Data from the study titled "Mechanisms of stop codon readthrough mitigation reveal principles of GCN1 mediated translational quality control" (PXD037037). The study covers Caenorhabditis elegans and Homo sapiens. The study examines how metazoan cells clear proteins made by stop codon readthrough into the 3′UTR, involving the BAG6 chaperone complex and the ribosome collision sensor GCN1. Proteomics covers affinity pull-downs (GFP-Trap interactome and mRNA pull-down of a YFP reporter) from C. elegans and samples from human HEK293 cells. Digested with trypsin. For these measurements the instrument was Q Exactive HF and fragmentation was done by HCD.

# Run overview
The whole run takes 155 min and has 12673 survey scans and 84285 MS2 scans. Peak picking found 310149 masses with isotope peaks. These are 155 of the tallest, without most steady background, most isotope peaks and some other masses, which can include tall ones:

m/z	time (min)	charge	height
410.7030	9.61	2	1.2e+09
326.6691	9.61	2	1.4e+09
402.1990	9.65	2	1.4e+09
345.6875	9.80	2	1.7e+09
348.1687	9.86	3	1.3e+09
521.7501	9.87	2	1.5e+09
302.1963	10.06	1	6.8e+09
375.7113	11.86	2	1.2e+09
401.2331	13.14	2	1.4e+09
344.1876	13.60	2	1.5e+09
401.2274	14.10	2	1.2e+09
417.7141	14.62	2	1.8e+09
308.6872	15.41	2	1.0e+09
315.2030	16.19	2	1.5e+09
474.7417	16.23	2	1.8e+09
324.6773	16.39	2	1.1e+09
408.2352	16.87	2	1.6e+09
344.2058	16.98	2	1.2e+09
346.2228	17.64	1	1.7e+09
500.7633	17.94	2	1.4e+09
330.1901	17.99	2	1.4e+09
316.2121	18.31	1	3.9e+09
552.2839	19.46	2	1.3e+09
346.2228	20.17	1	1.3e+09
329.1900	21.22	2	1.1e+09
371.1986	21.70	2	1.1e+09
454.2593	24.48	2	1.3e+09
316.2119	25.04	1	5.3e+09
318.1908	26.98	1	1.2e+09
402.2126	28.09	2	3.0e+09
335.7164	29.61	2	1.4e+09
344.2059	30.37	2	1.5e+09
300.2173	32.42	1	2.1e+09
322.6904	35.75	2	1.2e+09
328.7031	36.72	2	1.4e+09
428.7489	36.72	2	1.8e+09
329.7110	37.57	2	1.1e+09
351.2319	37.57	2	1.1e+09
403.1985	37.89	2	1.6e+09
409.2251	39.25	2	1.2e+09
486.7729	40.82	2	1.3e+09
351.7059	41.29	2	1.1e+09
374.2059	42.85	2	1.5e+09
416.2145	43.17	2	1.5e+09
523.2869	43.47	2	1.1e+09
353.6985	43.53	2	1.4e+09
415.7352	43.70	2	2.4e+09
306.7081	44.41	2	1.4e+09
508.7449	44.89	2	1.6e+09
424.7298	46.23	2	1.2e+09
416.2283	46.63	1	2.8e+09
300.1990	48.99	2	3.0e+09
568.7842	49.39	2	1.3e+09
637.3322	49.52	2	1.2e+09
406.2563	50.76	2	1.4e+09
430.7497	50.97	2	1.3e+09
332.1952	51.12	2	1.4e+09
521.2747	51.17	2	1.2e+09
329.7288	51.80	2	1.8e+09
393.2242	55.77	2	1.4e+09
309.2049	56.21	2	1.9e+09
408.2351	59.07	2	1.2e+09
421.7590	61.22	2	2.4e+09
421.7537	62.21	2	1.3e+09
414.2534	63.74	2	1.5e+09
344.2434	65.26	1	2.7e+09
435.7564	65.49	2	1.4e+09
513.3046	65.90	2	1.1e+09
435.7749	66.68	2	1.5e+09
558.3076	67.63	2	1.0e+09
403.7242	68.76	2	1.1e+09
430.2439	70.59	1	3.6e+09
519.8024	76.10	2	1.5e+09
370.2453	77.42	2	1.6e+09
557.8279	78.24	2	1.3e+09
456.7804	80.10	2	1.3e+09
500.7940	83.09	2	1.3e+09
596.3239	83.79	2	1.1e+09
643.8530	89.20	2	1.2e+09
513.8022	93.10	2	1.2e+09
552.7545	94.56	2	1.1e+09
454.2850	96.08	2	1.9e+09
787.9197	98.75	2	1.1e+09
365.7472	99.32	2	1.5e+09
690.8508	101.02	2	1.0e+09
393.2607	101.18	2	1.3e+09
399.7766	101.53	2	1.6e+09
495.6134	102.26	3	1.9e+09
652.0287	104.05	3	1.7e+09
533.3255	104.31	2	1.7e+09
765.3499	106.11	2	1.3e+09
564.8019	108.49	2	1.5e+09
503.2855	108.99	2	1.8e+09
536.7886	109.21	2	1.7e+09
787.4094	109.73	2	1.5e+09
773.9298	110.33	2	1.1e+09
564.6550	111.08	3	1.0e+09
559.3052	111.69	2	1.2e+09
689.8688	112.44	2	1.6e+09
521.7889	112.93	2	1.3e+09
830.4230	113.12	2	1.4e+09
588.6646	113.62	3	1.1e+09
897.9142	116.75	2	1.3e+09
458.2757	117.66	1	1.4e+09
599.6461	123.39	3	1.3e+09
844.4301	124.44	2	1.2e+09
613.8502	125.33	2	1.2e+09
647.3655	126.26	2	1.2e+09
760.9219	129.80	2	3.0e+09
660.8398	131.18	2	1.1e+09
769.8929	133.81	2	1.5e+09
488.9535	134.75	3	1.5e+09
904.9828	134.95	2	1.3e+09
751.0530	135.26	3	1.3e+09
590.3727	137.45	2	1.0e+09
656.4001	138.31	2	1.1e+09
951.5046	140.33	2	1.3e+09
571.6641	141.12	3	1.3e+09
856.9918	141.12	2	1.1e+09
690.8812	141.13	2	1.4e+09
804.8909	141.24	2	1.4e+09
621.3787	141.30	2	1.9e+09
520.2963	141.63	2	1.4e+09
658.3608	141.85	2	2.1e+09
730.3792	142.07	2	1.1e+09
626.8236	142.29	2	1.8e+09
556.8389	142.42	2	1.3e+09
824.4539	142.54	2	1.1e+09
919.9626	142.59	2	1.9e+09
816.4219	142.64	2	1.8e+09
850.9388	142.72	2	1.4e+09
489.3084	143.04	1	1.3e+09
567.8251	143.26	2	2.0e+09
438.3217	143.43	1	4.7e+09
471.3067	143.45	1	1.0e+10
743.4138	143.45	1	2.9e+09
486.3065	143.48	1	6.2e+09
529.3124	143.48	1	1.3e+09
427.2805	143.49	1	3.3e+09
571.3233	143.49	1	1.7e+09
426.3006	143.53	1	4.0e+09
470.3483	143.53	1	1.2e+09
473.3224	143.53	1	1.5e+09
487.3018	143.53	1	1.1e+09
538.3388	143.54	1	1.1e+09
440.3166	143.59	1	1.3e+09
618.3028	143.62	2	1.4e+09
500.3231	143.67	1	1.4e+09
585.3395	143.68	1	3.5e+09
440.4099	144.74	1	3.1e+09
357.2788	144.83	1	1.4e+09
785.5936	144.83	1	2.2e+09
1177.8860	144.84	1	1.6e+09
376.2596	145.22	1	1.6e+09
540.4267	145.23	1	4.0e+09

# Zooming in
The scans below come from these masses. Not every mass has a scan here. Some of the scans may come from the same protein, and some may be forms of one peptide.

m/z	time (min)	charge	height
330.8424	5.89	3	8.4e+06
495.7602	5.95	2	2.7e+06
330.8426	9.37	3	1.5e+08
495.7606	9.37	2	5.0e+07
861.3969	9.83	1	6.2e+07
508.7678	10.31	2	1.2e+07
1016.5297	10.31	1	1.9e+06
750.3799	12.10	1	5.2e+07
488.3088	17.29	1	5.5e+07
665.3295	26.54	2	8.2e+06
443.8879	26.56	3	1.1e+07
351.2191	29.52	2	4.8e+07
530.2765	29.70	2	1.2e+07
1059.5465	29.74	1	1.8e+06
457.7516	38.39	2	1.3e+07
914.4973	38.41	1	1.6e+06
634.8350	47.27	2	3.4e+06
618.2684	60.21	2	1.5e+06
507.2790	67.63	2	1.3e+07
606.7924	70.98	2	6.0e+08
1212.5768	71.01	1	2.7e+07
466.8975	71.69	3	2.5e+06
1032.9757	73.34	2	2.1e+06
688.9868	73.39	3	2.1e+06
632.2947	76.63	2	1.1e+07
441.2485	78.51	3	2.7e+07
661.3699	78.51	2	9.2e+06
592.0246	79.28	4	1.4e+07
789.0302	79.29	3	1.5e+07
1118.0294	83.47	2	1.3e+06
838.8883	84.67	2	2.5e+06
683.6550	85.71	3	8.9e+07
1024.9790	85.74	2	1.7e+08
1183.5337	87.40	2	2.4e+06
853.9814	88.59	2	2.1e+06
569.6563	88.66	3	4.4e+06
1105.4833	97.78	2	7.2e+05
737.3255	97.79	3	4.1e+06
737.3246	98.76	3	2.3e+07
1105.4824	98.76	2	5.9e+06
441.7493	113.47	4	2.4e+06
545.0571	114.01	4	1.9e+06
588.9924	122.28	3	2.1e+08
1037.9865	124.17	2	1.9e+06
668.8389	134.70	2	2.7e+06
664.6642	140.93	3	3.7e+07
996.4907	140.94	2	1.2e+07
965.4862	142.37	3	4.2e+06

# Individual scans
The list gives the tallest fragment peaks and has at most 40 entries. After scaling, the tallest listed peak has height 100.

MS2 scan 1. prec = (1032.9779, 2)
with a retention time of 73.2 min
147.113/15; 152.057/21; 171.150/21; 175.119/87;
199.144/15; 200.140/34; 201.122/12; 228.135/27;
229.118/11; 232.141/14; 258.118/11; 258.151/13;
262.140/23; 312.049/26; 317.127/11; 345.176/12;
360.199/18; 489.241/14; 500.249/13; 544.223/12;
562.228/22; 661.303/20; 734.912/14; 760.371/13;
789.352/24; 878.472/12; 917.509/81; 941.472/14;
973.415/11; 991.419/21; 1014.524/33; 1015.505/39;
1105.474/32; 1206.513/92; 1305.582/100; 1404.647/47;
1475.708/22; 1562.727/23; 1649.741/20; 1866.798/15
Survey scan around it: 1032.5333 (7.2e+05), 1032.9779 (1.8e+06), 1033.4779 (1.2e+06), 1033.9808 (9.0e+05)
Possible identities:
1. VVGC(cam)SSAVVTNW(ox)GNEEQGR 0.90
Protein: Small ribosomal subunit protein eS12 (rps-12, P49196)
Fragment ions:
  1305.582 y11
  1206.513 y10
  175.119 y1
  1404.647 y12
  1105.474 y9
  789.352 y7
  1562.727 y14
  1475.708 y13
  991.419 y8
  171.150 a2
  1649.741 y15
  661.303 b7
  360.199 y3
  199.144 b2
  1866.798 y17
  232.141 y2
  489.241 y4
  760.371 b8
  544.223 y9-H2O++
  201.122 int. VT
  345.176 int. SSAV
  973.415 y8-H2O
  317.127 int. NW(ox)

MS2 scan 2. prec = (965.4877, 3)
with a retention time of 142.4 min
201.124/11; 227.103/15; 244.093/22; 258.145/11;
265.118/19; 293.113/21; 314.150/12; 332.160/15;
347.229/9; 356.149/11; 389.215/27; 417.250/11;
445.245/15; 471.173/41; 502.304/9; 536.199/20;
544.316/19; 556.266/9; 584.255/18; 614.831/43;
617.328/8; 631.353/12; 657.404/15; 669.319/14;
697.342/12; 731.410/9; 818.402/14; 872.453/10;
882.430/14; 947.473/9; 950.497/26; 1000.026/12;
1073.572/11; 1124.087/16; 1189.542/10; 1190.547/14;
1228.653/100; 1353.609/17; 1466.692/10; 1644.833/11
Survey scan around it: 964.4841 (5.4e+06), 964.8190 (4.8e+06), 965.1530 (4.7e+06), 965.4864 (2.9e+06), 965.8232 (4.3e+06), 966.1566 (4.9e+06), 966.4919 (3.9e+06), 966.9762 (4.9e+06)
Possible identities:
1. VSPSFIVLPEEDILYN(deam)EQSNDINQK picked at isotope +2 0.45
2. VSPSFIVLPEEDILYNEQSNDINQK picked at isotope +3 0.35
3. VSPSFIVLPEEDILYNEQ(deam)SNDINQK picked at isotope +2 0.10
Protein: Aminopeptidase-like protein AC3.5 (AC3.5, Q17405)
Fragment ions under the best match:
  389.215 y3
  1353.609 y11
  1190.547 y10
  818.402 y7
  631.353 b6
  258.145 y2-NH3
  1466.692 y12
  502.304 y4
  617.328 y5

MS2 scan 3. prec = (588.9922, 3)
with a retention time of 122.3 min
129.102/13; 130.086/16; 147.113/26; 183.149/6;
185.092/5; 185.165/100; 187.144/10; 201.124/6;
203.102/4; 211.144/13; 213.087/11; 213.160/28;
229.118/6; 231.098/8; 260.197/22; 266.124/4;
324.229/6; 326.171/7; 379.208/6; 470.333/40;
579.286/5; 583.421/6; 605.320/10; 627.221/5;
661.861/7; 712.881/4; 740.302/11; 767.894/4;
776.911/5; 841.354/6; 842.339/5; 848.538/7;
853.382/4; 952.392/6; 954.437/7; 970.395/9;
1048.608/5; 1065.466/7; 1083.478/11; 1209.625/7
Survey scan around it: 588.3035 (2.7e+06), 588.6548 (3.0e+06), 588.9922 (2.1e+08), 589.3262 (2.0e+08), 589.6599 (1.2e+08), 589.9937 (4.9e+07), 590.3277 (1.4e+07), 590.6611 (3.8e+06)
Possible identities:
1. LVETLC(cam)AEHQ(deam)IPLIK 0.45
Protein: Small ribosomal subunit protein eS12 (rps-12, P49196), if the peptide is right
Fragment ions:
  185.165 a2
  470.333 y4
  213.160 b2
  147.113 y1
  260.197 y2
  130.086 y1-NH3
  211.144 int. IP
  129.102 y1-H2O
  213.087 int. ET-H2O
  605.320 y10++
  187.144 y3++
  231.098 int. ET
  1209.625 y10
  661.861 y11++
  324.229 int. IPL
  229.118 int. VE
  583.421 y5
  201.124 int. VE-CO
  183.149 int. IP-CO
  776.911 y13++
  203.102 int. ET-CO
  767.894 y13-H2O++

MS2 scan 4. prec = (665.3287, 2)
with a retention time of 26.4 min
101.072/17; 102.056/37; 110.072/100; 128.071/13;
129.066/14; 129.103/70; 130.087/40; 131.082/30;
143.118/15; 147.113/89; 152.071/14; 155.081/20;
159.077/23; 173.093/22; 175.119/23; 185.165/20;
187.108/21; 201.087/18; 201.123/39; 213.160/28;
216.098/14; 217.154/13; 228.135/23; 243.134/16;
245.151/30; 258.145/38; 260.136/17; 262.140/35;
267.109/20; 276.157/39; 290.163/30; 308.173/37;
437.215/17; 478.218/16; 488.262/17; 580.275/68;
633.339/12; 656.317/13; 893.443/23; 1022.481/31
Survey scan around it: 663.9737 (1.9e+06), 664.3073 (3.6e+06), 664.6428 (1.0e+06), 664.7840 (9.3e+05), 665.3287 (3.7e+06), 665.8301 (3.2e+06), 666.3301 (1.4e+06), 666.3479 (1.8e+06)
Possible identities:
1. GLHETC(cam)K(cm)ALDK 0.70
Protein: Small ribosomal subunit protein eS12 (rps-12, P49196), if the peptide is right
Fragment ions:
  110.072 imm(H)
  147.113 y1
  129.103 y1-H2O
  580.275 y9++
  130.087 y1-NH3
  258.145 int. K(cm)A
  308.173 b3
  102.056 imm(E)
  262.140 y2
  1022.481 y8
  290.163 b3-H2O
  893.443 y7
  267.109 int. HE
  437.215 b4
  478.218 b8++
  143.118 a2
  656.317 precursor-H2O++

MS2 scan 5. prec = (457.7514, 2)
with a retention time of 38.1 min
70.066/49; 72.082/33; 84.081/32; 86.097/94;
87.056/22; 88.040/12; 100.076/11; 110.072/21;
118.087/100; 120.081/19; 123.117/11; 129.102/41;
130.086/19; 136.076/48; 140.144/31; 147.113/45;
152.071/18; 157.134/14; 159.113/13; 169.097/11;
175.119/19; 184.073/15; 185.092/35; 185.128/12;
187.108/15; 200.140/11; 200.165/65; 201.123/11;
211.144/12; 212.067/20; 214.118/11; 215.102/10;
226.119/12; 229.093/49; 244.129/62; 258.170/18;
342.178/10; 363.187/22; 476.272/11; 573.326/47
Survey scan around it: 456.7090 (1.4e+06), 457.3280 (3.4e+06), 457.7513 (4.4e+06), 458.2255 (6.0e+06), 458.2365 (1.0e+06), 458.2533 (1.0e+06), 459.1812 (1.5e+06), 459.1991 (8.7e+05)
Possible identities:
1. NNIPLSEK 0.99
Protein: Aminopeptidase-like protein AC3.5 (AC3.5, Q17405)
Fragment ions:
  86.097 imm(L/I)
  70.066 imm(P)
  229.093 b2
  573.326 y5
  147.113 y1
  129.102 y1-H2O
  84.081 imm(K-NH3)
  363.187 y3
  87.056 a1
  212.067 b2-NH3
  130.086 y1-NH3
  476.272 y4
  342.178 b3

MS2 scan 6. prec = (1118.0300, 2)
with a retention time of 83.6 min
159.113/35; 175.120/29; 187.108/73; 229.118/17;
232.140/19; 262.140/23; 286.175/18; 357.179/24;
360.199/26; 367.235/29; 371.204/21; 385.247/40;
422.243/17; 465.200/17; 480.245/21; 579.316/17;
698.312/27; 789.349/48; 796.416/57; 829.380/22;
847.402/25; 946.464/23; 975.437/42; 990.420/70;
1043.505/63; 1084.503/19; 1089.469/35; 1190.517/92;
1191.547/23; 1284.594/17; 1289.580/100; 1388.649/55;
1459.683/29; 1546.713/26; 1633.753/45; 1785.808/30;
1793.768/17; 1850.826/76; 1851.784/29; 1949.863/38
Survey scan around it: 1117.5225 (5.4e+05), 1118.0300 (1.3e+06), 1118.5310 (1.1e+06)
Against scan 1, the neutral mass is about 170.10 Da heavier. The peaks in common include scan 1's y1, y2, y3 and y7.
Possible identities:
1. K(cm)VVGC(cam)SSAVVTNWGNEEQGR 0.75
Protein: Small ribosomal subunit protein eS12 (rps-12, P49196), if the peptide is right
Fragment ions:
  1289.580 y11
  1190.517 y10
  1850.826 y17
  1388.649 y12
  789.349 y7
  1633.753 y15
  975.437 y8
  385.247 b3
  1949.863 y18
  1089.469 y9
  159.113 a1
  175.120 y1
  367.235 b3-H2O
  1459.683 y13
  360.199 y3
  1546.713 y14
  847.402 b8
  946.464 b9
  829.380 b8-H2O
  232.140 y2
  286.175 b2
  1793.768 y16

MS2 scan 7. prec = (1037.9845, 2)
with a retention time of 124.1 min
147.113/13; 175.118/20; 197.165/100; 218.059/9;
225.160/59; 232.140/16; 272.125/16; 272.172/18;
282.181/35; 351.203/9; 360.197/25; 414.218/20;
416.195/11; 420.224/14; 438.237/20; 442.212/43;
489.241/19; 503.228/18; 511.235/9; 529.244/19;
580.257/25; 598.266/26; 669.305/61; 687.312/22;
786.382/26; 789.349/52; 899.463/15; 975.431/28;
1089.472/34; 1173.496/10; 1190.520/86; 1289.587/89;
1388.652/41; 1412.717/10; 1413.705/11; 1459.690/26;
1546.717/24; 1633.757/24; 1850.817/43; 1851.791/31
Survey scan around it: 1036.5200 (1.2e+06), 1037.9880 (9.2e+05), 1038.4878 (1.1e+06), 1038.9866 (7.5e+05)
Relative to scan 1, the neutral mass is about 10.01 Da heavier. Shared peaks include that scan's y1, y2, y3, y4 and y7.
Possible identities:
1. (+26)-VVGC(cam)SSAVVTNWGNEEQGR 0.85
Protein: Small ribosomal subunit protein eS12 (rps-12, P49196)
Fragment ions:
  197.165 a2
  1289.587 y11
  1190.520 y10
  669.305 b7-H2O
  225.160 b2
  789.349 y7
  442.212 b4
  1850.817 y17
  1388.652 y12
  282.181 b3
  1089.472 y9
  975.431 y8
  786.382 b8
  1459.690 y13
  598.266 b6-H2O
  360.197 y3
  1633.757 y15
  1546.717 y14
  687.312 b7
  175.118 y1
  414.218 a4
  529.244 b5
  489.241 y4
  232.140 y2
  1173.496 y10-NH3
  218.059 int. GC(cam)
  511.235 b5-H2O

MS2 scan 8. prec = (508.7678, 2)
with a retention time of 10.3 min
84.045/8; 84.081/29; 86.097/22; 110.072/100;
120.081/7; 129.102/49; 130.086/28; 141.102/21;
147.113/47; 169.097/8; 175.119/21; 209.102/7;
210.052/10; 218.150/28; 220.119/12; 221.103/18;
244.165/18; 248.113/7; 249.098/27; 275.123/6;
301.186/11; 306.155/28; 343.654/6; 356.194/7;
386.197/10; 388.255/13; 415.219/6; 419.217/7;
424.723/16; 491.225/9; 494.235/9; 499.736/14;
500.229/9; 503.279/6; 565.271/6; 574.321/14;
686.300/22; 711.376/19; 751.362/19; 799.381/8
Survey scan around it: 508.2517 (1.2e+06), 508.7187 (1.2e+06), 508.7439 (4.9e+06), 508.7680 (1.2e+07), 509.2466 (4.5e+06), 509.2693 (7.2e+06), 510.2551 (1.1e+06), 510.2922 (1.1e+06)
Possible identities:
1. (+26)-AAHHADGLAK 0.85
Protein: Small ribosomal subunit protein eS12 (rps-12, P49196)
Fragment ions:
  110.072 imm(H)
  129.102 y1-H2O
  147.113 y1
  84.081 imm(K-NH3)
  130.086 y1-NH3
  218.150 y2
  306.155 b3
  686.300 b7
  86.097 imm(L/I)
  141.102 a2
  711.376 y7
  424.723 y8++
  574.321 y6
  388.255 y4
  169.097 b2
  799.381 b8
  356.194 y7++
  209.102 int. AH
  275.123 int. HH
  343.654 b7++
  503.279 y5

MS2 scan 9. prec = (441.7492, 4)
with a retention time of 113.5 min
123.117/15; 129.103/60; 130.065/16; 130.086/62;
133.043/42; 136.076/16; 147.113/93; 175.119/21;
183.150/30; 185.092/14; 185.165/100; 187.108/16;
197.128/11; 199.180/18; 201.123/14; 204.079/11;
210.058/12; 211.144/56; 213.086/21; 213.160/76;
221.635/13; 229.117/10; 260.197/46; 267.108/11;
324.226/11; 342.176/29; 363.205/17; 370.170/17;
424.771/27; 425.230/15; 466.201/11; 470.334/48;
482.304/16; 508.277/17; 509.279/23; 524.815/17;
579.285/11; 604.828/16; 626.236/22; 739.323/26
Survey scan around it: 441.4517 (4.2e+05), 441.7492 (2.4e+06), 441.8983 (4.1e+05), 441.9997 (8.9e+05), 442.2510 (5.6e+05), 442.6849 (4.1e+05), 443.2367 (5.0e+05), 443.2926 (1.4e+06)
Possible identities:
1. LVETLC(cam)AEHQIPLIK 0.99
Protein: Small ribosomal subunit protein eS12 (rps-12, P49196)
Fragment ions:
  185.165 a2
  147.113 y1
  213.160 b2
  130.086 y1-NH3
  129.103 y1-H2O
  211.144 int. IP
  470.334 y4
  260.197 y2
  133.043 imm(C(cam))
  183.150 int. IP-CO
  424.771 y7++
  524.815 y9++
  604.828 y10++
  201.123 int. VE-CO
  466.201 int. AEHQ
  324.226 int. IPL
  267.108 int. EH
  229.117 int. VE

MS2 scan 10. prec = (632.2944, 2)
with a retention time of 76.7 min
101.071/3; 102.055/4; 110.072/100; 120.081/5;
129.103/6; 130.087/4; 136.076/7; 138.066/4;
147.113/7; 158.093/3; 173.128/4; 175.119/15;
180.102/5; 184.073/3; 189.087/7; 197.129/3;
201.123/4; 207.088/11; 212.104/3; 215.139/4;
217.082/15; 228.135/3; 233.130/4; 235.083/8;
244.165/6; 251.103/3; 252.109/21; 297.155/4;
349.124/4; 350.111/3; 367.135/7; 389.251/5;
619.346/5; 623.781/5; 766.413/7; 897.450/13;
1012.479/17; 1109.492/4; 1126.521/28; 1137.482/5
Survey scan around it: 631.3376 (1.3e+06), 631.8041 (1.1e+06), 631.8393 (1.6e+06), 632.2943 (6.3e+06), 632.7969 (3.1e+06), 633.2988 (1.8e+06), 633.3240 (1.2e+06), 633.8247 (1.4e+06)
Possible identities:
1. HNDMFTELTR 0.99
Protein: Adenosine kinase (adk-1, Q93934)
Fragment ions:
  110.072 imm(H)
  1126.521 y9
  252.109 b2
  1012.479 y8
  175.119 y1
  897.450 y7
  235.083 b2-NH3
  367.135 b3
  766.413 y6
  120.081 imm(F)
  389.251 y3
  623.781 precursor-NH3++
  619.346 y5
  215.139 int. LT
  102.055 imm(E)
  1109.492 y9-NH3
  349.124 b3-H2O
  197.129 int. LT-H2O
  158.093 y1-NH3
  350.111 b3-NH3

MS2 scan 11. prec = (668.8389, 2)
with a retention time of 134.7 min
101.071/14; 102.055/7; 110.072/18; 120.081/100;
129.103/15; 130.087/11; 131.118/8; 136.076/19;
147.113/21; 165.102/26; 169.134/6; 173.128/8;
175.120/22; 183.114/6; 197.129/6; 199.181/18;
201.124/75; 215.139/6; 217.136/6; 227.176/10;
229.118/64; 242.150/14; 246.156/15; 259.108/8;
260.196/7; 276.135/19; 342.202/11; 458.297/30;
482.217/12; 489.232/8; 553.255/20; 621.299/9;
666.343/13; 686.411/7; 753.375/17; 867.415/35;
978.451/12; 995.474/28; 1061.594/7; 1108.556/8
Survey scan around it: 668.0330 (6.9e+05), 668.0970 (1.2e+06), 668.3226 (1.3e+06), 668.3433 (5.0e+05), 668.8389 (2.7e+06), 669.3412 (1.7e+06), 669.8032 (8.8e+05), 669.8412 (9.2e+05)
Possible identities:
1. DLLQNSLAC(cam)FR 0.99
Protein: Aminopeptidase-like protein AC3.5 (AC3.5, Q17405)
Fragment ions:
  120.081 imm(F)
  201.124 a2
  229.118 b2
  867.415 y7
  995.474 y8
  175.120 y1
  553.255 y4
  199.181 int. LL-CO
  753.375 y6
  242.150 int. LQ
  101.071 imm(Q)
  666.343 y5
  978.451 y8-NH3
  482.217 y3
  342.202 b3
  227.176 int. LL
  489.232 y8-H2O++
  1108.556 y9

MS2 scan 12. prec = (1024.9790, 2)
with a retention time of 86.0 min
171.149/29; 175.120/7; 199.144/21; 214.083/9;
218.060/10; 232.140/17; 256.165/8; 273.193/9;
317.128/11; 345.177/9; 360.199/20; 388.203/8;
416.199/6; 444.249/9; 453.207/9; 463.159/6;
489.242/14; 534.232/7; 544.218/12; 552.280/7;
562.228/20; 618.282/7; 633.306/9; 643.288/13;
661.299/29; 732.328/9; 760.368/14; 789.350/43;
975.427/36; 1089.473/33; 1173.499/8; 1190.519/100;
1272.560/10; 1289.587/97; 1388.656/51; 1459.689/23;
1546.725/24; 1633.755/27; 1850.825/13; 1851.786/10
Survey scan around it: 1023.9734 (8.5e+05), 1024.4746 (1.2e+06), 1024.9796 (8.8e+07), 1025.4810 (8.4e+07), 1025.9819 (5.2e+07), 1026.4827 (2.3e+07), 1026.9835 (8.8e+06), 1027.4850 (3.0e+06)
Relative to scan 1, this peptide measures about 16.00 Da lighter. Shared peaks include that scan's b2, b7, b8, y1, y2, y3, y4 and y7. Moved by the same mass: scan 1's y8 to 975.427, y9 to 1089.473, y10 to 1190.519, y11 to 1289.587, y12 to 1388.656.
Possible identities:
1. VVGC(cam)SSAVVTNWGNEEQGR 0.99
Protein: Small ribosomal subunit protein eS12 (rps-12, P49196)
Fragment ions:
  1190.519 y10
  1289.587 y11
  1388.656 y12
  789.350 y7
  975.427 y8
  1089.473 y9
  171.149 a2
  661.299 b7
  1633.755 y15
  1546.725 y14
  1459.689 y13
  199.144 b2
  360.199 y3
  232.140 y2
  489.242 y4
  760.368 b8
  1850.825 y17
  643.288 b7-H2O
  317.128 int. VGC(cam)
  218.060 int. GC(cam)
  1272.560 y11-NH3
  732.328 y6
  345.177 int. SSAV
  633.306 a7
  256.165 b3
  1173.499 y10-NH3
  388.203 a4
  175.120 y1
  618.282 y5
  416.199 b4

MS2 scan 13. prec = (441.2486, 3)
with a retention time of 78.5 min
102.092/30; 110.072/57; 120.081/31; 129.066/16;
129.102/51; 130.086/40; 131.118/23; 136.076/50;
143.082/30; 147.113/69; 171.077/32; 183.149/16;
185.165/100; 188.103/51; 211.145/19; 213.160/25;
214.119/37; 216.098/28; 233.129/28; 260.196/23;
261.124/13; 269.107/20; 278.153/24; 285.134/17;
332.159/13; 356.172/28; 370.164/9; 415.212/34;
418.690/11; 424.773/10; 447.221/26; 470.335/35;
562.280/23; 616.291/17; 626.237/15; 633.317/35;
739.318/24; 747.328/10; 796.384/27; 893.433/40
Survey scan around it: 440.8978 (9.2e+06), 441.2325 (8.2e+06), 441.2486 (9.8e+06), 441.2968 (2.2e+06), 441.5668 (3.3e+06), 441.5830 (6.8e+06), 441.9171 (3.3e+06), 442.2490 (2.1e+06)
Compared with scan 9, the neutral mass is about 442.24 Da lighter. The peaks in common include scan 9's y1, y2, y4 and y7++.
Possible identities:
1. LC(cam)AEHQIPLIK 0.99
Protein: Small ribosomal subunit protein eS12 (rps-12, P49196)
Fragment ions:
  147.113 y1
  110.072 imm(H)
  129.102 y1-H2O
  130.086 y1-NH3
  470.335 y4
  739.318 b6
  260.196 y2
  424.773 y7++
  370.164 b6++

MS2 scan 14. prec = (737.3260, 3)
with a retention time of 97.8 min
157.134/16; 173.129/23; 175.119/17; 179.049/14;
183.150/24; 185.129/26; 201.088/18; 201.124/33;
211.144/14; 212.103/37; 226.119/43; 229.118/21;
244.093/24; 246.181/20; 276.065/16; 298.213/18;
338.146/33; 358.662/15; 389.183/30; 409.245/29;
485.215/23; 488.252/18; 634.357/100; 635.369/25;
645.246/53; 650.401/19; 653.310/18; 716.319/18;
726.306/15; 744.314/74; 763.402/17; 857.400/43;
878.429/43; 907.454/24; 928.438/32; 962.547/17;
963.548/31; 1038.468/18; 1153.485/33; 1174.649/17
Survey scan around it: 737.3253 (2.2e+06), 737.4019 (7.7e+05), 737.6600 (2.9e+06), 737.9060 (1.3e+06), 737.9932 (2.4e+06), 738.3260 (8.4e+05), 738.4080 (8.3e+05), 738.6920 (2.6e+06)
Possible identities:
1. EAHFC(cam)VLAEN(deam)C(cam)DEPQYVK 0.98
Protein: Small ribosomal subunit protein eS12 (rps-12, P49196)
Fragment ions:
  634.357 y5
  744.314 b6
  645.246 b5
  226.119 int. PQ
  857.400 b7
  878.429 y7
  1153.485 y9
  338.146 b3
  928.438 b8
  389.183 int. PQY
  409.245 y3
  185.129 int. LA
  485.215 b4
  246.181 y2
  716.319 a6
  488.252 int. PQYV
  1038.468 y8
  201.088 b2
  763.402 y6
  276.065 int. N(deam)C(cam)
  157.134 int. LA-CO
  726.306 b6-H2O

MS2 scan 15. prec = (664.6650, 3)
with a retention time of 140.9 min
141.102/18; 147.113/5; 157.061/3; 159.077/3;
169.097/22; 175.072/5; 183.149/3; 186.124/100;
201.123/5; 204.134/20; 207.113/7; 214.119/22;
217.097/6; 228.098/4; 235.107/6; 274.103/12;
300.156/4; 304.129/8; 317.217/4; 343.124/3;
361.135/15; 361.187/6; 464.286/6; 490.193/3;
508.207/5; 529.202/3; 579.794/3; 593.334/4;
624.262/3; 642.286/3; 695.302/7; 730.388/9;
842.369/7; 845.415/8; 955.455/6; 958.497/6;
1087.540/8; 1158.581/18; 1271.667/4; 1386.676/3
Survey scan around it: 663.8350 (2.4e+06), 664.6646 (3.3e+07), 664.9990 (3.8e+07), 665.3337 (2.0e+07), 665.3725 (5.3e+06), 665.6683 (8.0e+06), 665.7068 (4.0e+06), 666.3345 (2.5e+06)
Possible identities:
1. NVFSSADIAEIDHEFIGK 0.99
Protein: Aminopeptidase-like protein AC3.5 (AC3.5, Q17405)
Fragment ions:
  186.124 a2
  214.119 b2
  204.134 y2
  1158.581 y10
  361.135 int. SSAD
  274.103 int. SAD
  730.388 y6
  845.415 y7
  1087.540 y9
  207.113 int. FS-CO
  217.097 int. FS-H2O
  235.107 int. FS
  958.497 y8
  464.286 y4
  361.187 b3
  147.113 y1
  175.072 int. SS
  317.217 y3
  300.156 int. ADI
  1271.667 y11
  593.334 y5
  1386.676 y12
  157.061 int. SS-H2O
  159.077 int. SA
  529.202 int. DHEF
  579.794 y10++

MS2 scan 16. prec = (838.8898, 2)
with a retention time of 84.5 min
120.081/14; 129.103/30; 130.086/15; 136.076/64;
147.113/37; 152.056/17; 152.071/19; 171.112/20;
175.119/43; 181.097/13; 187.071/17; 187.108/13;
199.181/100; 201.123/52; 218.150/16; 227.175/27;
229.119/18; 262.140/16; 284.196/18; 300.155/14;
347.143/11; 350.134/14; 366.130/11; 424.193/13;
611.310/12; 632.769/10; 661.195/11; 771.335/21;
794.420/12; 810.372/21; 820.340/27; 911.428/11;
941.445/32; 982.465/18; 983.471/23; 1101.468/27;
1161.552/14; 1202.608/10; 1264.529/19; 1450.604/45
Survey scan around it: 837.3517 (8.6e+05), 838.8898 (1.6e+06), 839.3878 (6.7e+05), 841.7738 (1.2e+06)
Possible identities:
1. IIGEYC(cam)GLC(cam)K(cm)YDK 0.75
Protein: Small ribosomal subunit protein eS12 (rps-12, P49196), if the peptide is right
Fragment ions:
  199.181 a2
  136.076 imm(Y)
  1450.604 y11
  147.113 y1
  941.445 y7
  129.103 y1-H2O
  227.175 b2
  1101.468 y8
  771.335 y5
  171.112 int. IG
  1264.529 y9
  284.196 b3
  187.071 int. GE
  262.140 y2
  130.086 y1-NH3
  350.134 int. GEY
  300.155 int. IGE
  611.310 y4
  632.769 y9++

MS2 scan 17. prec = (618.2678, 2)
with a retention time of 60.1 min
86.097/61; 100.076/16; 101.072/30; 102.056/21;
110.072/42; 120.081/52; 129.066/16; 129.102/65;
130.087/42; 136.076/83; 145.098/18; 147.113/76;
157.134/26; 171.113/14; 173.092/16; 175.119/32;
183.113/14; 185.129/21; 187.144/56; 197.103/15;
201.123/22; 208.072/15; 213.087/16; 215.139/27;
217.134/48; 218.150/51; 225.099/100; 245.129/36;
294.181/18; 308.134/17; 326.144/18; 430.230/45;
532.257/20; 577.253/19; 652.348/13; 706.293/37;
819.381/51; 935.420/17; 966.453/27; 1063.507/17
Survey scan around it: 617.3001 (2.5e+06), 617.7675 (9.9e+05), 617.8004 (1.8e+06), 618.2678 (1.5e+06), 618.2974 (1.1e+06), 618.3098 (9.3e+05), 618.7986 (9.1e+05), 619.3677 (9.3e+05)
Possible identities:
1. QNYEM(ox)MQFK picked at isotope +1 0.20
2. QNYEMM(ox)QFK picked at isotope +1 0.20
Protein: Aminopeptidase-like protein AC3.5 (AC3.5, Q17405), if the peptide is right
Fragment ions under the best match:
  225.099 b2-H2O
  136.076 imm(Y)
  147.113 y1
  129.102 y1-H2O
  120.081 imm(F)
  130.087 y1-NH3
  101.072 a1
  102.056 imm(E)
  294.181 y2

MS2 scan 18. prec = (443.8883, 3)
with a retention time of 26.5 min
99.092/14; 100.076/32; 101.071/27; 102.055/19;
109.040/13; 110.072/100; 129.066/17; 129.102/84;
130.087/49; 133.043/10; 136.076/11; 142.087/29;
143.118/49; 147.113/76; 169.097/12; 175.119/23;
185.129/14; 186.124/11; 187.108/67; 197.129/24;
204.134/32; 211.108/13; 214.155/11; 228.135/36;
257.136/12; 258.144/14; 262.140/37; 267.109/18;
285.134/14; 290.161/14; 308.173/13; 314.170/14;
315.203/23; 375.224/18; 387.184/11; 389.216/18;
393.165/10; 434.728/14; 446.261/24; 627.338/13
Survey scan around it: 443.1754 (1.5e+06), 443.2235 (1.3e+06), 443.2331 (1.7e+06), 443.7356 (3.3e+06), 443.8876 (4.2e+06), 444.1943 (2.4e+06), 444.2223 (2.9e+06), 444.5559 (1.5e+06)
Possible identities:
1. GLHETC(cam)K(cm)ALDK 0.70
Protein: Small ribosomal subunit protein eS12 (rps-12, P49196), if the peptide is right
Fragment ions:
  110.072 imm(H)
  129.102 y1-H2O
  147.113 y1
  130.087 y1-NH3
  143.118 a2
  262.140 y2
  446.261 y4
  102.055 imm(E)
  375.224 y3
  290.161 b3-H2O
  308.173 b3
  387.184 y9+++
  133.043 imm(C(cam))

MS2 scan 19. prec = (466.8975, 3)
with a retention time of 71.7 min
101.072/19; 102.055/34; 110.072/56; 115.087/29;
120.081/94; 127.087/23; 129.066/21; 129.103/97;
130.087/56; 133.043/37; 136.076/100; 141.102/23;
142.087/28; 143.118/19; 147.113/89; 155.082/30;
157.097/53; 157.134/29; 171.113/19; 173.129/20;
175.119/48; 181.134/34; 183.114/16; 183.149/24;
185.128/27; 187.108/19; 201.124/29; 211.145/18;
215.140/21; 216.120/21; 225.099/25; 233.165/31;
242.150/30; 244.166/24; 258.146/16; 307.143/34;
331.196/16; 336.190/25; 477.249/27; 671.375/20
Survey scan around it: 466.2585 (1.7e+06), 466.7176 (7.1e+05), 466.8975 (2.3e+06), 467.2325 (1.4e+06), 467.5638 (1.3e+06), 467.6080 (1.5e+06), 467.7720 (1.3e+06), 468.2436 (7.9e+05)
Possible identities:
1. K(cm)IIGEYC(cam)GLC(cam)K 0.40
Protein: Small ribosomal subunit protein eS12 (rps-12, P49196), if the peptide is right
Fragment ions:
  136.076 imm(Y)
  129.103 y1-H2O
  147.113 y1
  130.087 y1-NH3
  133.043 imm(C(cam))
  307.143 y2
  102.055 imm(E)
  142.087 b2-NH3++
  477.249 y4

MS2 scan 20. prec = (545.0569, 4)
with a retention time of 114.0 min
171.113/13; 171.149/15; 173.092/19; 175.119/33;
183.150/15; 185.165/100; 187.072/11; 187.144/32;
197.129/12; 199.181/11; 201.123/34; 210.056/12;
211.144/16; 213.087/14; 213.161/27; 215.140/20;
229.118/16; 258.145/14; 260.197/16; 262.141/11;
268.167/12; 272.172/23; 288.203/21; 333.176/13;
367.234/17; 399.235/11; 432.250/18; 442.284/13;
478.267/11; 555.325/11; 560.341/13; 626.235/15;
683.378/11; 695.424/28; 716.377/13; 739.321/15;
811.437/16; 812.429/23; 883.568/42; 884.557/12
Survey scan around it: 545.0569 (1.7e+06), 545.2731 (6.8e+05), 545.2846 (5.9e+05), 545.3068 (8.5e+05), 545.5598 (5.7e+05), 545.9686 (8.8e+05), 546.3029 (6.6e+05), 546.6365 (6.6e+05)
Compared with scan 9, this peptide measures about 413.23 Da heavier. The peaks in common include scan 9's b2. Moved by the same mass, divided by the ion's charge: scan 9's y1 to 560.341 (y5 here), y4 to 883.568 (y8 here), y10++ to 811.437 (y14++ here).
Possible identities:
1. LVETLC(cam)AEHQIPLIKVADK 0.90
Protein: Small ribosomal subunit protein eS12 (rps-12, P49196)
Fragment ions:
  185.165 a2
  883.568 y8
  213.161 b2
  432.250 y4
  811.437 y14++
  442.284 y8++
  333.176 y3
  560.341 y5
  716.377 b6
  262.141 y2

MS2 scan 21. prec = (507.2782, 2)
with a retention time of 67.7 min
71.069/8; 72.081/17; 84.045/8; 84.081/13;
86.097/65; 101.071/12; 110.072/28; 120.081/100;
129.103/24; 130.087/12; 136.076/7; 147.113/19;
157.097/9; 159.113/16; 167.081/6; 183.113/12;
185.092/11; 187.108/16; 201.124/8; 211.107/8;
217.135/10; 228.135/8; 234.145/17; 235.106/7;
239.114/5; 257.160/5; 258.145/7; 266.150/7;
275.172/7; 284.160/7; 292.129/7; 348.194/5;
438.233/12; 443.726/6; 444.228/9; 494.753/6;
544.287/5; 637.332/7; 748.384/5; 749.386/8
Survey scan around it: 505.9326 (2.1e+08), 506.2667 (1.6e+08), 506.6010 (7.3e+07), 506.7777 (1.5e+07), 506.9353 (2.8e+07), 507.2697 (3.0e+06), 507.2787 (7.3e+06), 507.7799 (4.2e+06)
Possible identities:
1. LNSFIYQK picked at isotope +1 0.98
Protein: Aminopeptidase-like protein AC3.5 (AC3.5, Q17405)
Fragment ions:
  120.081 imm(F)
  86.097 imm(L/I)
  129.103 y1-H2O
  147.113 y1
  84.081 imm(K-NH3)
  438.233 y3
  101.071 imm(Q)
  130.087 y1-NH3
  444.228 b4-H2O
  228.135 b2
  84.045 imm(Q-NH3)
  211.107 b2-NH3
  258.145 y2-NH3
  292.129 int. YQ
  275.172 y2
  136.076 imm(Y)
  235.106 int. SF
  348.194 int. SFI
  257.160 y2-H2O

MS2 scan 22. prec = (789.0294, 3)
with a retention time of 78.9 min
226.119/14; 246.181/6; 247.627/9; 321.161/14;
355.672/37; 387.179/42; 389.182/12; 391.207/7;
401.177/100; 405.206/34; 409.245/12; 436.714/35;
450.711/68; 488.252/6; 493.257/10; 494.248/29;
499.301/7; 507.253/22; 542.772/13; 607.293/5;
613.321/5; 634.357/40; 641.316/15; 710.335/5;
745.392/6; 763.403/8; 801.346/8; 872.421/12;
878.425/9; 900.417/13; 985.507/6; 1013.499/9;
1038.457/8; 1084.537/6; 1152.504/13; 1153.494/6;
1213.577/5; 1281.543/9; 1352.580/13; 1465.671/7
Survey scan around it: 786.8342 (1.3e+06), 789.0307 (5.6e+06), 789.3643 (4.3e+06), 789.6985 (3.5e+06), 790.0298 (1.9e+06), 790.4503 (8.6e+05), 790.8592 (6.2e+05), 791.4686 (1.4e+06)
Relative to scan 14, the neutral mass is about 155.11 Da heavier. Shared peaks include that scan's y2, y3, y5, y6, y7 and y8.
Possible identities:
1. REAHFC(cam)VLAENC(cam)DEPQYVK 0.99
Protein: Small ribosomal subunit protein eS12 (rps-12, P49196)
Fragment ions:
  401.177 b6++
  450.711 b7++
  634.357 y5
  494.248 b4
  507.253 b8++
  641.316 b5
  321.161 b5++
  226.119 int. PQ
  1152.504 y9
  1352.580 y11
  542.772 b9++
  900.417 b7
  409.245 y3
  872.421 a7
  389.182 int. PQY
  1013.499 b8
  1281.543 y10
  878.425 y7
  247.627 b4++
  763.403 y6
  1038.457 y8
  801.346 b6
  1465.671 y12
  246.181 y2
  488.252 int. PQYV
  745.392 y6-H2O
  1084.537 b9
  985.507 a8
  1213.577 b10
  613.321 a5
  607.293 b10++

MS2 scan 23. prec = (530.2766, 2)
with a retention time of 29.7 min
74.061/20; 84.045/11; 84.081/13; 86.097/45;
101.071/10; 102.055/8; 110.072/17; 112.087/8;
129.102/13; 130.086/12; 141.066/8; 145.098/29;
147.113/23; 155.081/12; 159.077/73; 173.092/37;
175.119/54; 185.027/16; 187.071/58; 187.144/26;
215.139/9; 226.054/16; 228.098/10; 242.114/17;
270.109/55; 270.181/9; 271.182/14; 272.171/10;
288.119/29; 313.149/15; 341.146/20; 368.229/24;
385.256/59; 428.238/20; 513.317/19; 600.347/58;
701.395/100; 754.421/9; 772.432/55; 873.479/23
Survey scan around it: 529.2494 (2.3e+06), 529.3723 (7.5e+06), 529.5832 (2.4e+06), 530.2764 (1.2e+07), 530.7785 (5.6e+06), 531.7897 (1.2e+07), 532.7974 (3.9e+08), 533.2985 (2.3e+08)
Possible identities:
1. DATATSQPLR 0.99
Protein: Aminopeptidase-like protein AC3.5 (AC3.5, Q17405)
Fragment ions:
  701.395 y6
  159.077 a2
  385.256 y3
  187.071 b2
  600.347 y5
  270.109 b3-H2O
  772.432 y7
  175.119 y1
  86.097 imm(L/I)
  173.092 int. AT
  145.098 int. AT-CO
  288.119 b3
  368.229 y3-NH3
  873.479 y8
  74.061 imm(T)
  428.238 y8-H2O++
  341.146 b4-H2O
  513.317 y4
  313.149 int. SQP
  155.081 int. AT-H2O
  84.045 imm(Q-NH3)
  101.071 imm(Q)
  754.421 y7-H2O
  112.087 imm(R-NH3)

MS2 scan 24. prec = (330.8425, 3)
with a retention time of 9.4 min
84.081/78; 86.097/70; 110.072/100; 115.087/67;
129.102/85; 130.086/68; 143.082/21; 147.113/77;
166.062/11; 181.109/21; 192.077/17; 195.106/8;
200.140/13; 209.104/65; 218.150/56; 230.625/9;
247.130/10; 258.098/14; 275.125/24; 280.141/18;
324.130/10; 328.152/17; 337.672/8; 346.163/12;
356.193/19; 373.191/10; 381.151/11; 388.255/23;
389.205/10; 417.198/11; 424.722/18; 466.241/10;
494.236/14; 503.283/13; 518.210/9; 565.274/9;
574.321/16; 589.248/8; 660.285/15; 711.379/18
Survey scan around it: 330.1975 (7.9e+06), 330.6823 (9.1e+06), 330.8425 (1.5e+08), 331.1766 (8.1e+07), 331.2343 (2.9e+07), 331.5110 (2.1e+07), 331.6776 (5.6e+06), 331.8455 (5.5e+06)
Compared with scan 8, the neutral mass is about 26.02 Da lighter. The peaks in common include that scan's y1, y2, y4, y5, y6, y7, y7++ and y8++. Moved by the same mass: that scan's b2 to 143.082, b3 to 280.141, b7 to 660.285.
Possible identities:
1. AAHHADGLAK 0.99
Protein: Small ribosomal subunit protein eS12 (rps-12, P49196)
Fragment ions:
  110.072 imm(H)
  129.102 y1-H2O
  84.081 imm(K-NH3)
  147.113 y1
  86.097 imm(L/I)
  130.086 y1-NH3
  115.087 a2
  209.104 b4++
  218.150 y2
  275.125 int. HH
  388.255 y4
  143.082 b2
  356.193 y7++
  711.379 y7
  280.141 b3
  424.722 y8++
  574.321 y6
  660.285 b7
  200.140 y2-H2O
  503.283 y5
  346.163 int. AHH
  417.198 b4
  381.151 int. HADG
  247.130 int. HH-CO
  389.205 a4
  324.130 int. HAD

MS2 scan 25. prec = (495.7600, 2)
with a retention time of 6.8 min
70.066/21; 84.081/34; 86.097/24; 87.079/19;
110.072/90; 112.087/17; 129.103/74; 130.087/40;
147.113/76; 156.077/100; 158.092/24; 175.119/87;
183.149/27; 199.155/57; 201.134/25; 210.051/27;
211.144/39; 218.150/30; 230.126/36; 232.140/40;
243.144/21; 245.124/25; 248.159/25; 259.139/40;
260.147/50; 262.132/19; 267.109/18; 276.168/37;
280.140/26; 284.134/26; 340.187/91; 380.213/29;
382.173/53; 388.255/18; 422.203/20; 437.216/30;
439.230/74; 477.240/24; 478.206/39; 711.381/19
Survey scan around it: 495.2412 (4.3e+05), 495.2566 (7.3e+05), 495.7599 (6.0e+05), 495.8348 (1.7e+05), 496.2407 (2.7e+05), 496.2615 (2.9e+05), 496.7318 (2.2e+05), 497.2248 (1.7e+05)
The same neutral mass as scan 24, at another charge, but 3 min earlier. Shared peaks include scan 24's b3, y1, y2, y4 and y7.
Possible identities:
1. AAHHADGLAK 0.90
Protein: Small ribosomal subunit protein eS12 (rps-12, P49196)
Fragment ions:
  110.072 imm(H)
  147.113 y1
  129.103 y1-H2O
  130.087 y1-NH3
  84.081 imm(K-NH3)
  218.150 y2
  280.140 b3
  86.097 imm(L/I)
  711.381 y7
  262.132 b3-H2O
  388.255 y4

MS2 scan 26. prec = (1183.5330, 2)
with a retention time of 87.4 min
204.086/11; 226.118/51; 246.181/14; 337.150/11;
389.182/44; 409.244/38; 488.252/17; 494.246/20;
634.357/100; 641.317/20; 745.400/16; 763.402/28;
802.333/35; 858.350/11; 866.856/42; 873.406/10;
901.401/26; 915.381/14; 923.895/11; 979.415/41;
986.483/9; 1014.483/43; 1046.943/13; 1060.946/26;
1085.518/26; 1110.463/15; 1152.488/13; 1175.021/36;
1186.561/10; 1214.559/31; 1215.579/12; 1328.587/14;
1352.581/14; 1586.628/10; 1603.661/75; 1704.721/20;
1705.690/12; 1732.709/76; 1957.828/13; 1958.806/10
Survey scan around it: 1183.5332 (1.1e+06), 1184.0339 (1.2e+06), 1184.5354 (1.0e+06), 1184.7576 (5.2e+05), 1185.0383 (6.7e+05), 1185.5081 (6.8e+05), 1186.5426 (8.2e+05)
Possible identities: unknown

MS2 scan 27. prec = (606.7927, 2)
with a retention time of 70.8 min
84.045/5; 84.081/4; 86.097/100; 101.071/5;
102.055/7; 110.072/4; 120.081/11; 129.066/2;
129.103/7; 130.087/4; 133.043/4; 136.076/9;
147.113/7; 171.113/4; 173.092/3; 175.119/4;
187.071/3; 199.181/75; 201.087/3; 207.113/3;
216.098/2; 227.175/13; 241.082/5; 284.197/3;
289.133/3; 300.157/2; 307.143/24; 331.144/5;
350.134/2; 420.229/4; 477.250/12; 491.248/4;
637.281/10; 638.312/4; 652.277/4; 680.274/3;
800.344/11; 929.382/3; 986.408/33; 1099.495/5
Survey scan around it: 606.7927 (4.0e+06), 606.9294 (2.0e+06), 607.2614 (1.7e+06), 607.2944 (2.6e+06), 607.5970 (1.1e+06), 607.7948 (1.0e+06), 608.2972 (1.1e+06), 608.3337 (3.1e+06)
Possible identities:
1. IIGEYC(cam)GLC(cam)K 0.99
Protein: Small ribosomal subunit protein eS12 (rps-12, P49196)
Fragment ions:
  86.097 imm(L/I)
  199.181 a2
  986.408 y8
  307.143 y2
  227.175 b2
  477.250 y4
  800.344 y6
  637.281 y5
  136.076 imm(Y)
  147.113 y1
  129.103 y1-H2O
  102.055 imm(E)
  1099.495 y9
  84.045 imm(E-H2O)
  331.144 int. C(cam)GL
  84.081 imm(K-NH3)
  420.229 y3
  133.043 imm(C(cam))
  171.113 int. IG
  130.087 y1-NH3
  284.197 b3
  289.133 y2-H2O
  187.071 int. GE
  929.382 y7
  350.134 int. GEY
  300.157 int. IGE

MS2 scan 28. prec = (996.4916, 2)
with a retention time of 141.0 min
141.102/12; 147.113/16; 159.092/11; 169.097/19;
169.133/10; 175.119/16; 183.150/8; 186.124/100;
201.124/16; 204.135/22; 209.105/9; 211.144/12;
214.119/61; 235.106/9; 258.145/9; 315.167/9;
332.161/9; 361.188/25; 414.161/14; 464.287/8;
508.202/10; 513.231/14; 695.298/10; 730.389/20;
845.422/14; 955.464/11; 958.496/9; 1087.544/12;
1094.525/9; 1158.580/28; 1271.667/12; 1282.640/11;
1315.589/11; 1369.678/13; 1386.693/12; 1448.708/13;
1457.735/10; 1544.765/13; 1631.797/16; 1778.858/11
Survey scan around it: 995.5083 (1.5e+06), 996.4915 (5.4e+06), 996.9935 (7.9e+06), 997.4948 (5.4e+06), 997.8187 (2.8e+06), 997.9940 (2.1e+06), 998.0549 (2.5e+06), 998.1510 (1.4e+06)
The same neutral mass as scan 15, at another charge and at about the same time. Shared peaks include scan 15's y4, y6, y7, y8, y9, y10, y11 and y12.
Possible identities:
1. NVFSSADIAEIDHEFIGK 0.99
Protein: Aminopeptidase-like protein AC3.5 (AC3.5, Q17405)
Fragment ions:
  186.124 a2
  214.119 b2
  1158.580 y10
  361.188 b3
  204.135 y2
  730.389 y6
  1631.797 y15
  147.113 y1
  845.422 y7
  1369.678 y12-NH3
  1544.765 y14
  1271.667 y11
  1087.544 y9
  1386.693 y12
  1778.858 y16
  1457.735 y13
  235.106 int. FS
  958.496 y8
  464.287 y4

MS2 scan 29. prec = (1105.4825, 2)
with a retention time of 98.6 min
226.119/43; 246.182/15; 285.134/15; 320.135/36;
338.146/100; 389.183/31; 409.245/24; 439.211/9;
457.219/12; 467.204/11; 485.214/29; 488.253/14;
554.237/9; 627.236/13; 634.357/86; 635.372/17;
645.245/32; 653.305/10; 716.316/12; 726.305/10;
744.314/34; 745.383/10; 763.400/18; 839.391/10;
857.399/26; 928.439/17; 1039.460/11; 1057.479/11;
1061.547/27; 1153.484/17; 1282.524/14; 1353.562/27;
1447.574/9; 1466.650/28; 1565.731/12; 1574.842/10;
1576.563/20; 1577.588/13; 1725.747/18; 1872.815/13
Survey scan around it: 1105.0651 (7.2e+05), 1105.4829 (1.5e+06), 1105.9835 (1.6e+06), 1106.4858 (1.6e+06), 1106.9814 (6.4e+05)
Same neutral mass as scan 14, in a different charge state. Shared peaks include that scan's b6, b7, b8, y2, y3, y5, y6 and y9.
Possible identities:
1. EAHFC(cam)VLAEN(deam)C(cam)DEPQYVK 0.95
Protein: Small ribosomal subunit protein eS12 (rps-12, P49196)
Fragment ions:
  338.146 b3
  634.357 y5
  226.119 int. PQ
  320.135 b3-H2O
  744.314 b6
  645.245 b5
  389.183 int. PQY
  485.214 b4
  1466.650 y12
  1353.562 y11
  857.399 b7
  409.245 y3
  763.400 y6
  1725.747 y14
  928.439 b8
  1153.484 y9
  285.134 int. HF
  246.182 y2
  1282.524 y10
  488.253 int. PQYV
  627.236 b5-H2O
  1872.815 y15
  716.316 a6
  1565.731 y13
  457.219 a4
  1057.479 b9
  467.204 b4-H2O
  1039.460 b9-H2O
  726.305 b6-H2O
  839.391 b7-H2O
  745.383 y6-H2O
  1447.574 b12

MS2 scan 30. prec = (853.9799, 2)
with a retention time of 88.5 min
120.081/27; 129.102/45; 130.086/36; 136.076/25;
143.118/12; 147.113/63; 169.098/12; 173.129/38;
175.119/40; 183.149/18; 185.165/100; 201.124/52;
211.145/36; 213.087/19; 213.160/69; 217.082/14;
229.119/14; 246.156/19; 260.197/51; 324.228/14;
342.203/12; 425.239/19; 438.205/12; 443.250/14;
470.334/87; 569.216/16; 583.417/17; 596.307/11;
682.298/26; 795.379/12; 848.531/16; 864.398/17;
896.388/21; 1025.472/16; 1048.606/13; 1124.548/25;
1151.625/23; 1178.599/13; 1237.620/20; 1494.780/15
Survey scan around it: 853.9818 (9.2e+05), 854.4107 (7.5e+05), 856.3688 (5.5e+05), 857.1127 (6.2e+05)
Against scan 9, the neutral mass is about 57.02 Da lighter. Shared peaks include that scan's b2, y1, y2 and y4.
Possible identities:
1. LVETLCAEHQIPLIK 0.99
Protein: Small ribosomal subunit protein eS12 (rps-12, P49196)
Fragment ions:
  185.165 a2
  470.334 y4
  213.160 b2
  147.113 y1
  201.124 int. VE-CO
  260.197 y2
  129.102 y1-H2O
  211.145 int. IP
  130.086 y1-NH3
  1124.548 b10
  1151.625 y10
  1237.620 b11
  425.239 b4-H2O
  183.149 int. IP-CO
  583.417 y5
  848.531 y7
  324.228 int. IPL
  443.250 b4
  229.119 int. VE
  1048.606 y9
  342.203 b3

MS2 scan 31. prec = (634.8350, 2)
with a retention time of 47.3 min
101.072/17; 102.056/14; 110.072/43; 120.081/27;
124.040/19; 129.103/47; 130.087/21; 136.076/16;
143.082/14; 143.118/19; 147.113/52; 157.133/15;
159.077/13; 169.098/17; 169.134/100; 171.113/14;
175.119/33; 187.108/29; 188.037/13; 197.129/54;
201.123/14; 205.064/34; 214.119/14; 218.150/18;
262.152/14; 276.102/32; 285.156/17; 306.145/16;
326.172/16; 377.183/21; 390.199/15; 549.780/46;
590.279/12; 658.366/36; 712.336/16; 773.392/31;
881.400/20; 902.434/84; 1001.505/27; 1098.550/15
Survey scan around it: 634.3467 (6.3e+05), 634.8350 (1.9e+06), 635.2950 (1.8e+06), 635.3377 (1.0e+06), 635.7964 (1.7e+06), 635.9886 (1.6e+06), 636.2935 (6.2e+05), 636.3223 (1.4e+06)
Possible identities:
1. VAPVEDGANIQR 0.99
Protein: Major facilitator superfamily (MFS) profile domain-containing protein (spin-1, O01927)
Fragment ions:
  902.434 y8
  549.780 y10++
  658.366 y6
  175.119 y1
  773.392 y7
  1001.505 y9
  143.118 a2
  101.072 imm(Q)
  326.172 int. PVE
  1098.550 y10
  171.113 b2
  102.056 imm(E)

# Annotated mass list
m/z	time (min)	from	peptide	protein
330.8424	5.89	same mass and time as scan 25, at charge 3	AAHHADGLAK	rps-12
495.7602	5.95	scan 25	AAHHADGLAK	rps-12
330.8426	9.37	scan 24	AAHHADGLAK	rps-12
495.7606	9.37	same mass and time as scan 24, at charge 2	AAHHADGLAK	rps-12
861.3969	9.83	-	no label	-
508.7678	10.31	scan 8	(+26)-AAHHADGLAK	rps-12
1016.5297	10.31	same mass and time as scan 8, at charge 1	(+26)-AAHHADGLAK	rps-12
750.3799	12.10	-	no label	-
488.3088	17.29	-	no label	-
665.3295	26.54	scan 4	GLHETC(cam)K(cm)ALDK (uncertain)	rps-12, if the peptide is right
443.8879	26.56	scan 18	GLHETC(cam)K(cm)ALDK (uncertain)	rps-12, if the peptide is right
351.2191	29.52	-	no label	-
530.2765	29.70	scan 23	DATATSQPLR	AC3.5
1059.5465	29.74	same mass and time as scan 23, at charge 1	DATATSQPLR	AC3.5
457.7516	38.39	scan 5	NNIPLSEK	AC3.5
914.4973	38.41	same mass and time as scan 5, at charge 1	NNIPLSEK	AC3.5
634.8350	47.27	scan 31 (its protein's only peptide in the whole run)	VAPVEDGANIQR	spin-1 (rests on one peptide)
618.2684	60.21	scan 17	QNYEM(ox)MQFK picked at isotope +1 (only a guess)	AC3.5, if the peptide is right
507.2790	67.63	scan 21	LNSFIYQK picked at isotope +1	AC3.5
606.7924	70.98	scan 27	IIGEYC(cam)GLC(cam)K	rps-12
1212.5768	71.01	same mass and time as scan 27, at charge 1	IIGEYC(cam)GLC(cam)K	rps-12
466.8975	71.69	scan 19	K(cm)IIGEYC(cam)GLC(cam)K (only a guess)	rps-12, if the peptide is right
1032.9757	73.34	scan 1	VVGC(cam)SSAVVTNW(ox)GNEEQGR	rps-12
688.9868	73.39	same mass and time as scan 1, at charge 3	VVGC(cam)SSAVVTNW(ox)GNEEQGR	rps-12
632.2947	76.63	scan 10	HNDMFTELTR	adk-1
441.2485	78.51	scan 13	LC(cam)AEHQIPLIK	rps-12
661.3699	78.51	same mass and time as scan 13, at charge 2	LC(cam)AEHQIPLIK	rps-12
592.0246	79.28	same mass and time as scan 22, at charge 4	REAHFC(cam)VLAENC(cam)DEPQYVK	rps-12
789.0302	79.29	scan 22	REAHFC(cam)VLAENC(cam)DEPQYVK	rps-12
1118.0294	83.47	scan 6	K(cm)VVGC(cam)SSAVVTNWGNEEQGR (uncertain)	rps-12, if the peptide is right
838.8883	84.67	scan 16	IIGEYC(cam)GLC(cam)K(cm)YDK (uncertain)	rps-12, if the peptide is right
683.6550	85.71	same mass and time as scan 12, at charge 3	VVGC(cam)SSAVVTNWGNEEQGR	rps-12
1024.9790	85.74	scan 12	VVGC(cam)SSAVVTNWGNEEQGR	rps-12
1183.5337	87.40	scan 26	no label	-
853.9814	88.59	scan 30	LVETLCAEHQIPLIK	rps-12
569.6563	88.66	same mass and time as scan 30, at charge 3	LVETLCAEHQIPLIK	rps-12
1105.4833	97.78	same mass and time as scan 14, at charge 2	EAHFC(cam)VLAEN(deam)C(cam)DEPQYVK	rps-12
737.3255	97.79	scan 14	EAHFC(cam)VLAEN(deam)C(cam)DEPQYVK	rps-12
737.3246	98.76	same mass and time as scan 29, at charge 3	EAHFC(cam)VLAEN(deam)C(cam)DEPQYVK	rps-12
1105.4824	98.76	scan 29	EAHFC(cam)VLAEN(deam)C(cam)DEPQYVK	rps-12
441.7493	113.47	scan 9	LVETLC(cam)AEHQIPLIK	rps-12
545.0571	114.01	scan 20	LVETLC(cam)AEHQIPLIKVADK	rps-12
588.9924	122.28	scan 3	LVETLC(cam)AEHQ(deam)IPLIK (only a guess)	rps-12, if the peptide is right
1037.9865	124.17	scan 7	(+26)-VVGC(cam)SSAVVTNWGNEEQGR	rps-12
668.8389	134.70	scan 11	DLLQNSLAC(cam)FR	AC3.5
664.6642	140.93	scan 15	NVFSSADIAEIDHEFIGK	AC3.5
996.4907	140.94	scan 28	NVFSSADIAEIDHEFIGK	AC3.5
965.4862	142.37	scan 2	VSPSFIVLPEEDILYN(deam)EQSNDINQK picked at isotope +2 (uncertain)	AC3.5

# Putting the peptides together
- Scans 1, 7, 8, 9, 12, 13, 14, 20, 22, 24, 25, 27, 29 and 30: 8 peptides of Small ribosomal subunit protein eS12 (rps-12, P49196). These scans cover residues 32-41, 53-90, 92-101 and 111-129 of its 140 residues. Scans 3, 4, 6, 16, 18 and 19 may belong here too.
- Scans 2, 5, 11, 15, 21, 23 and 28: 6 peptides of Aminopeptidase-like protein AC3.5 (AC3.5, Q17405). These scans cover residues 32-39, 462-486, 552-561, 564-581, 826-833 and 940-950 of its 1090 residues. Scan 17 may belong here too.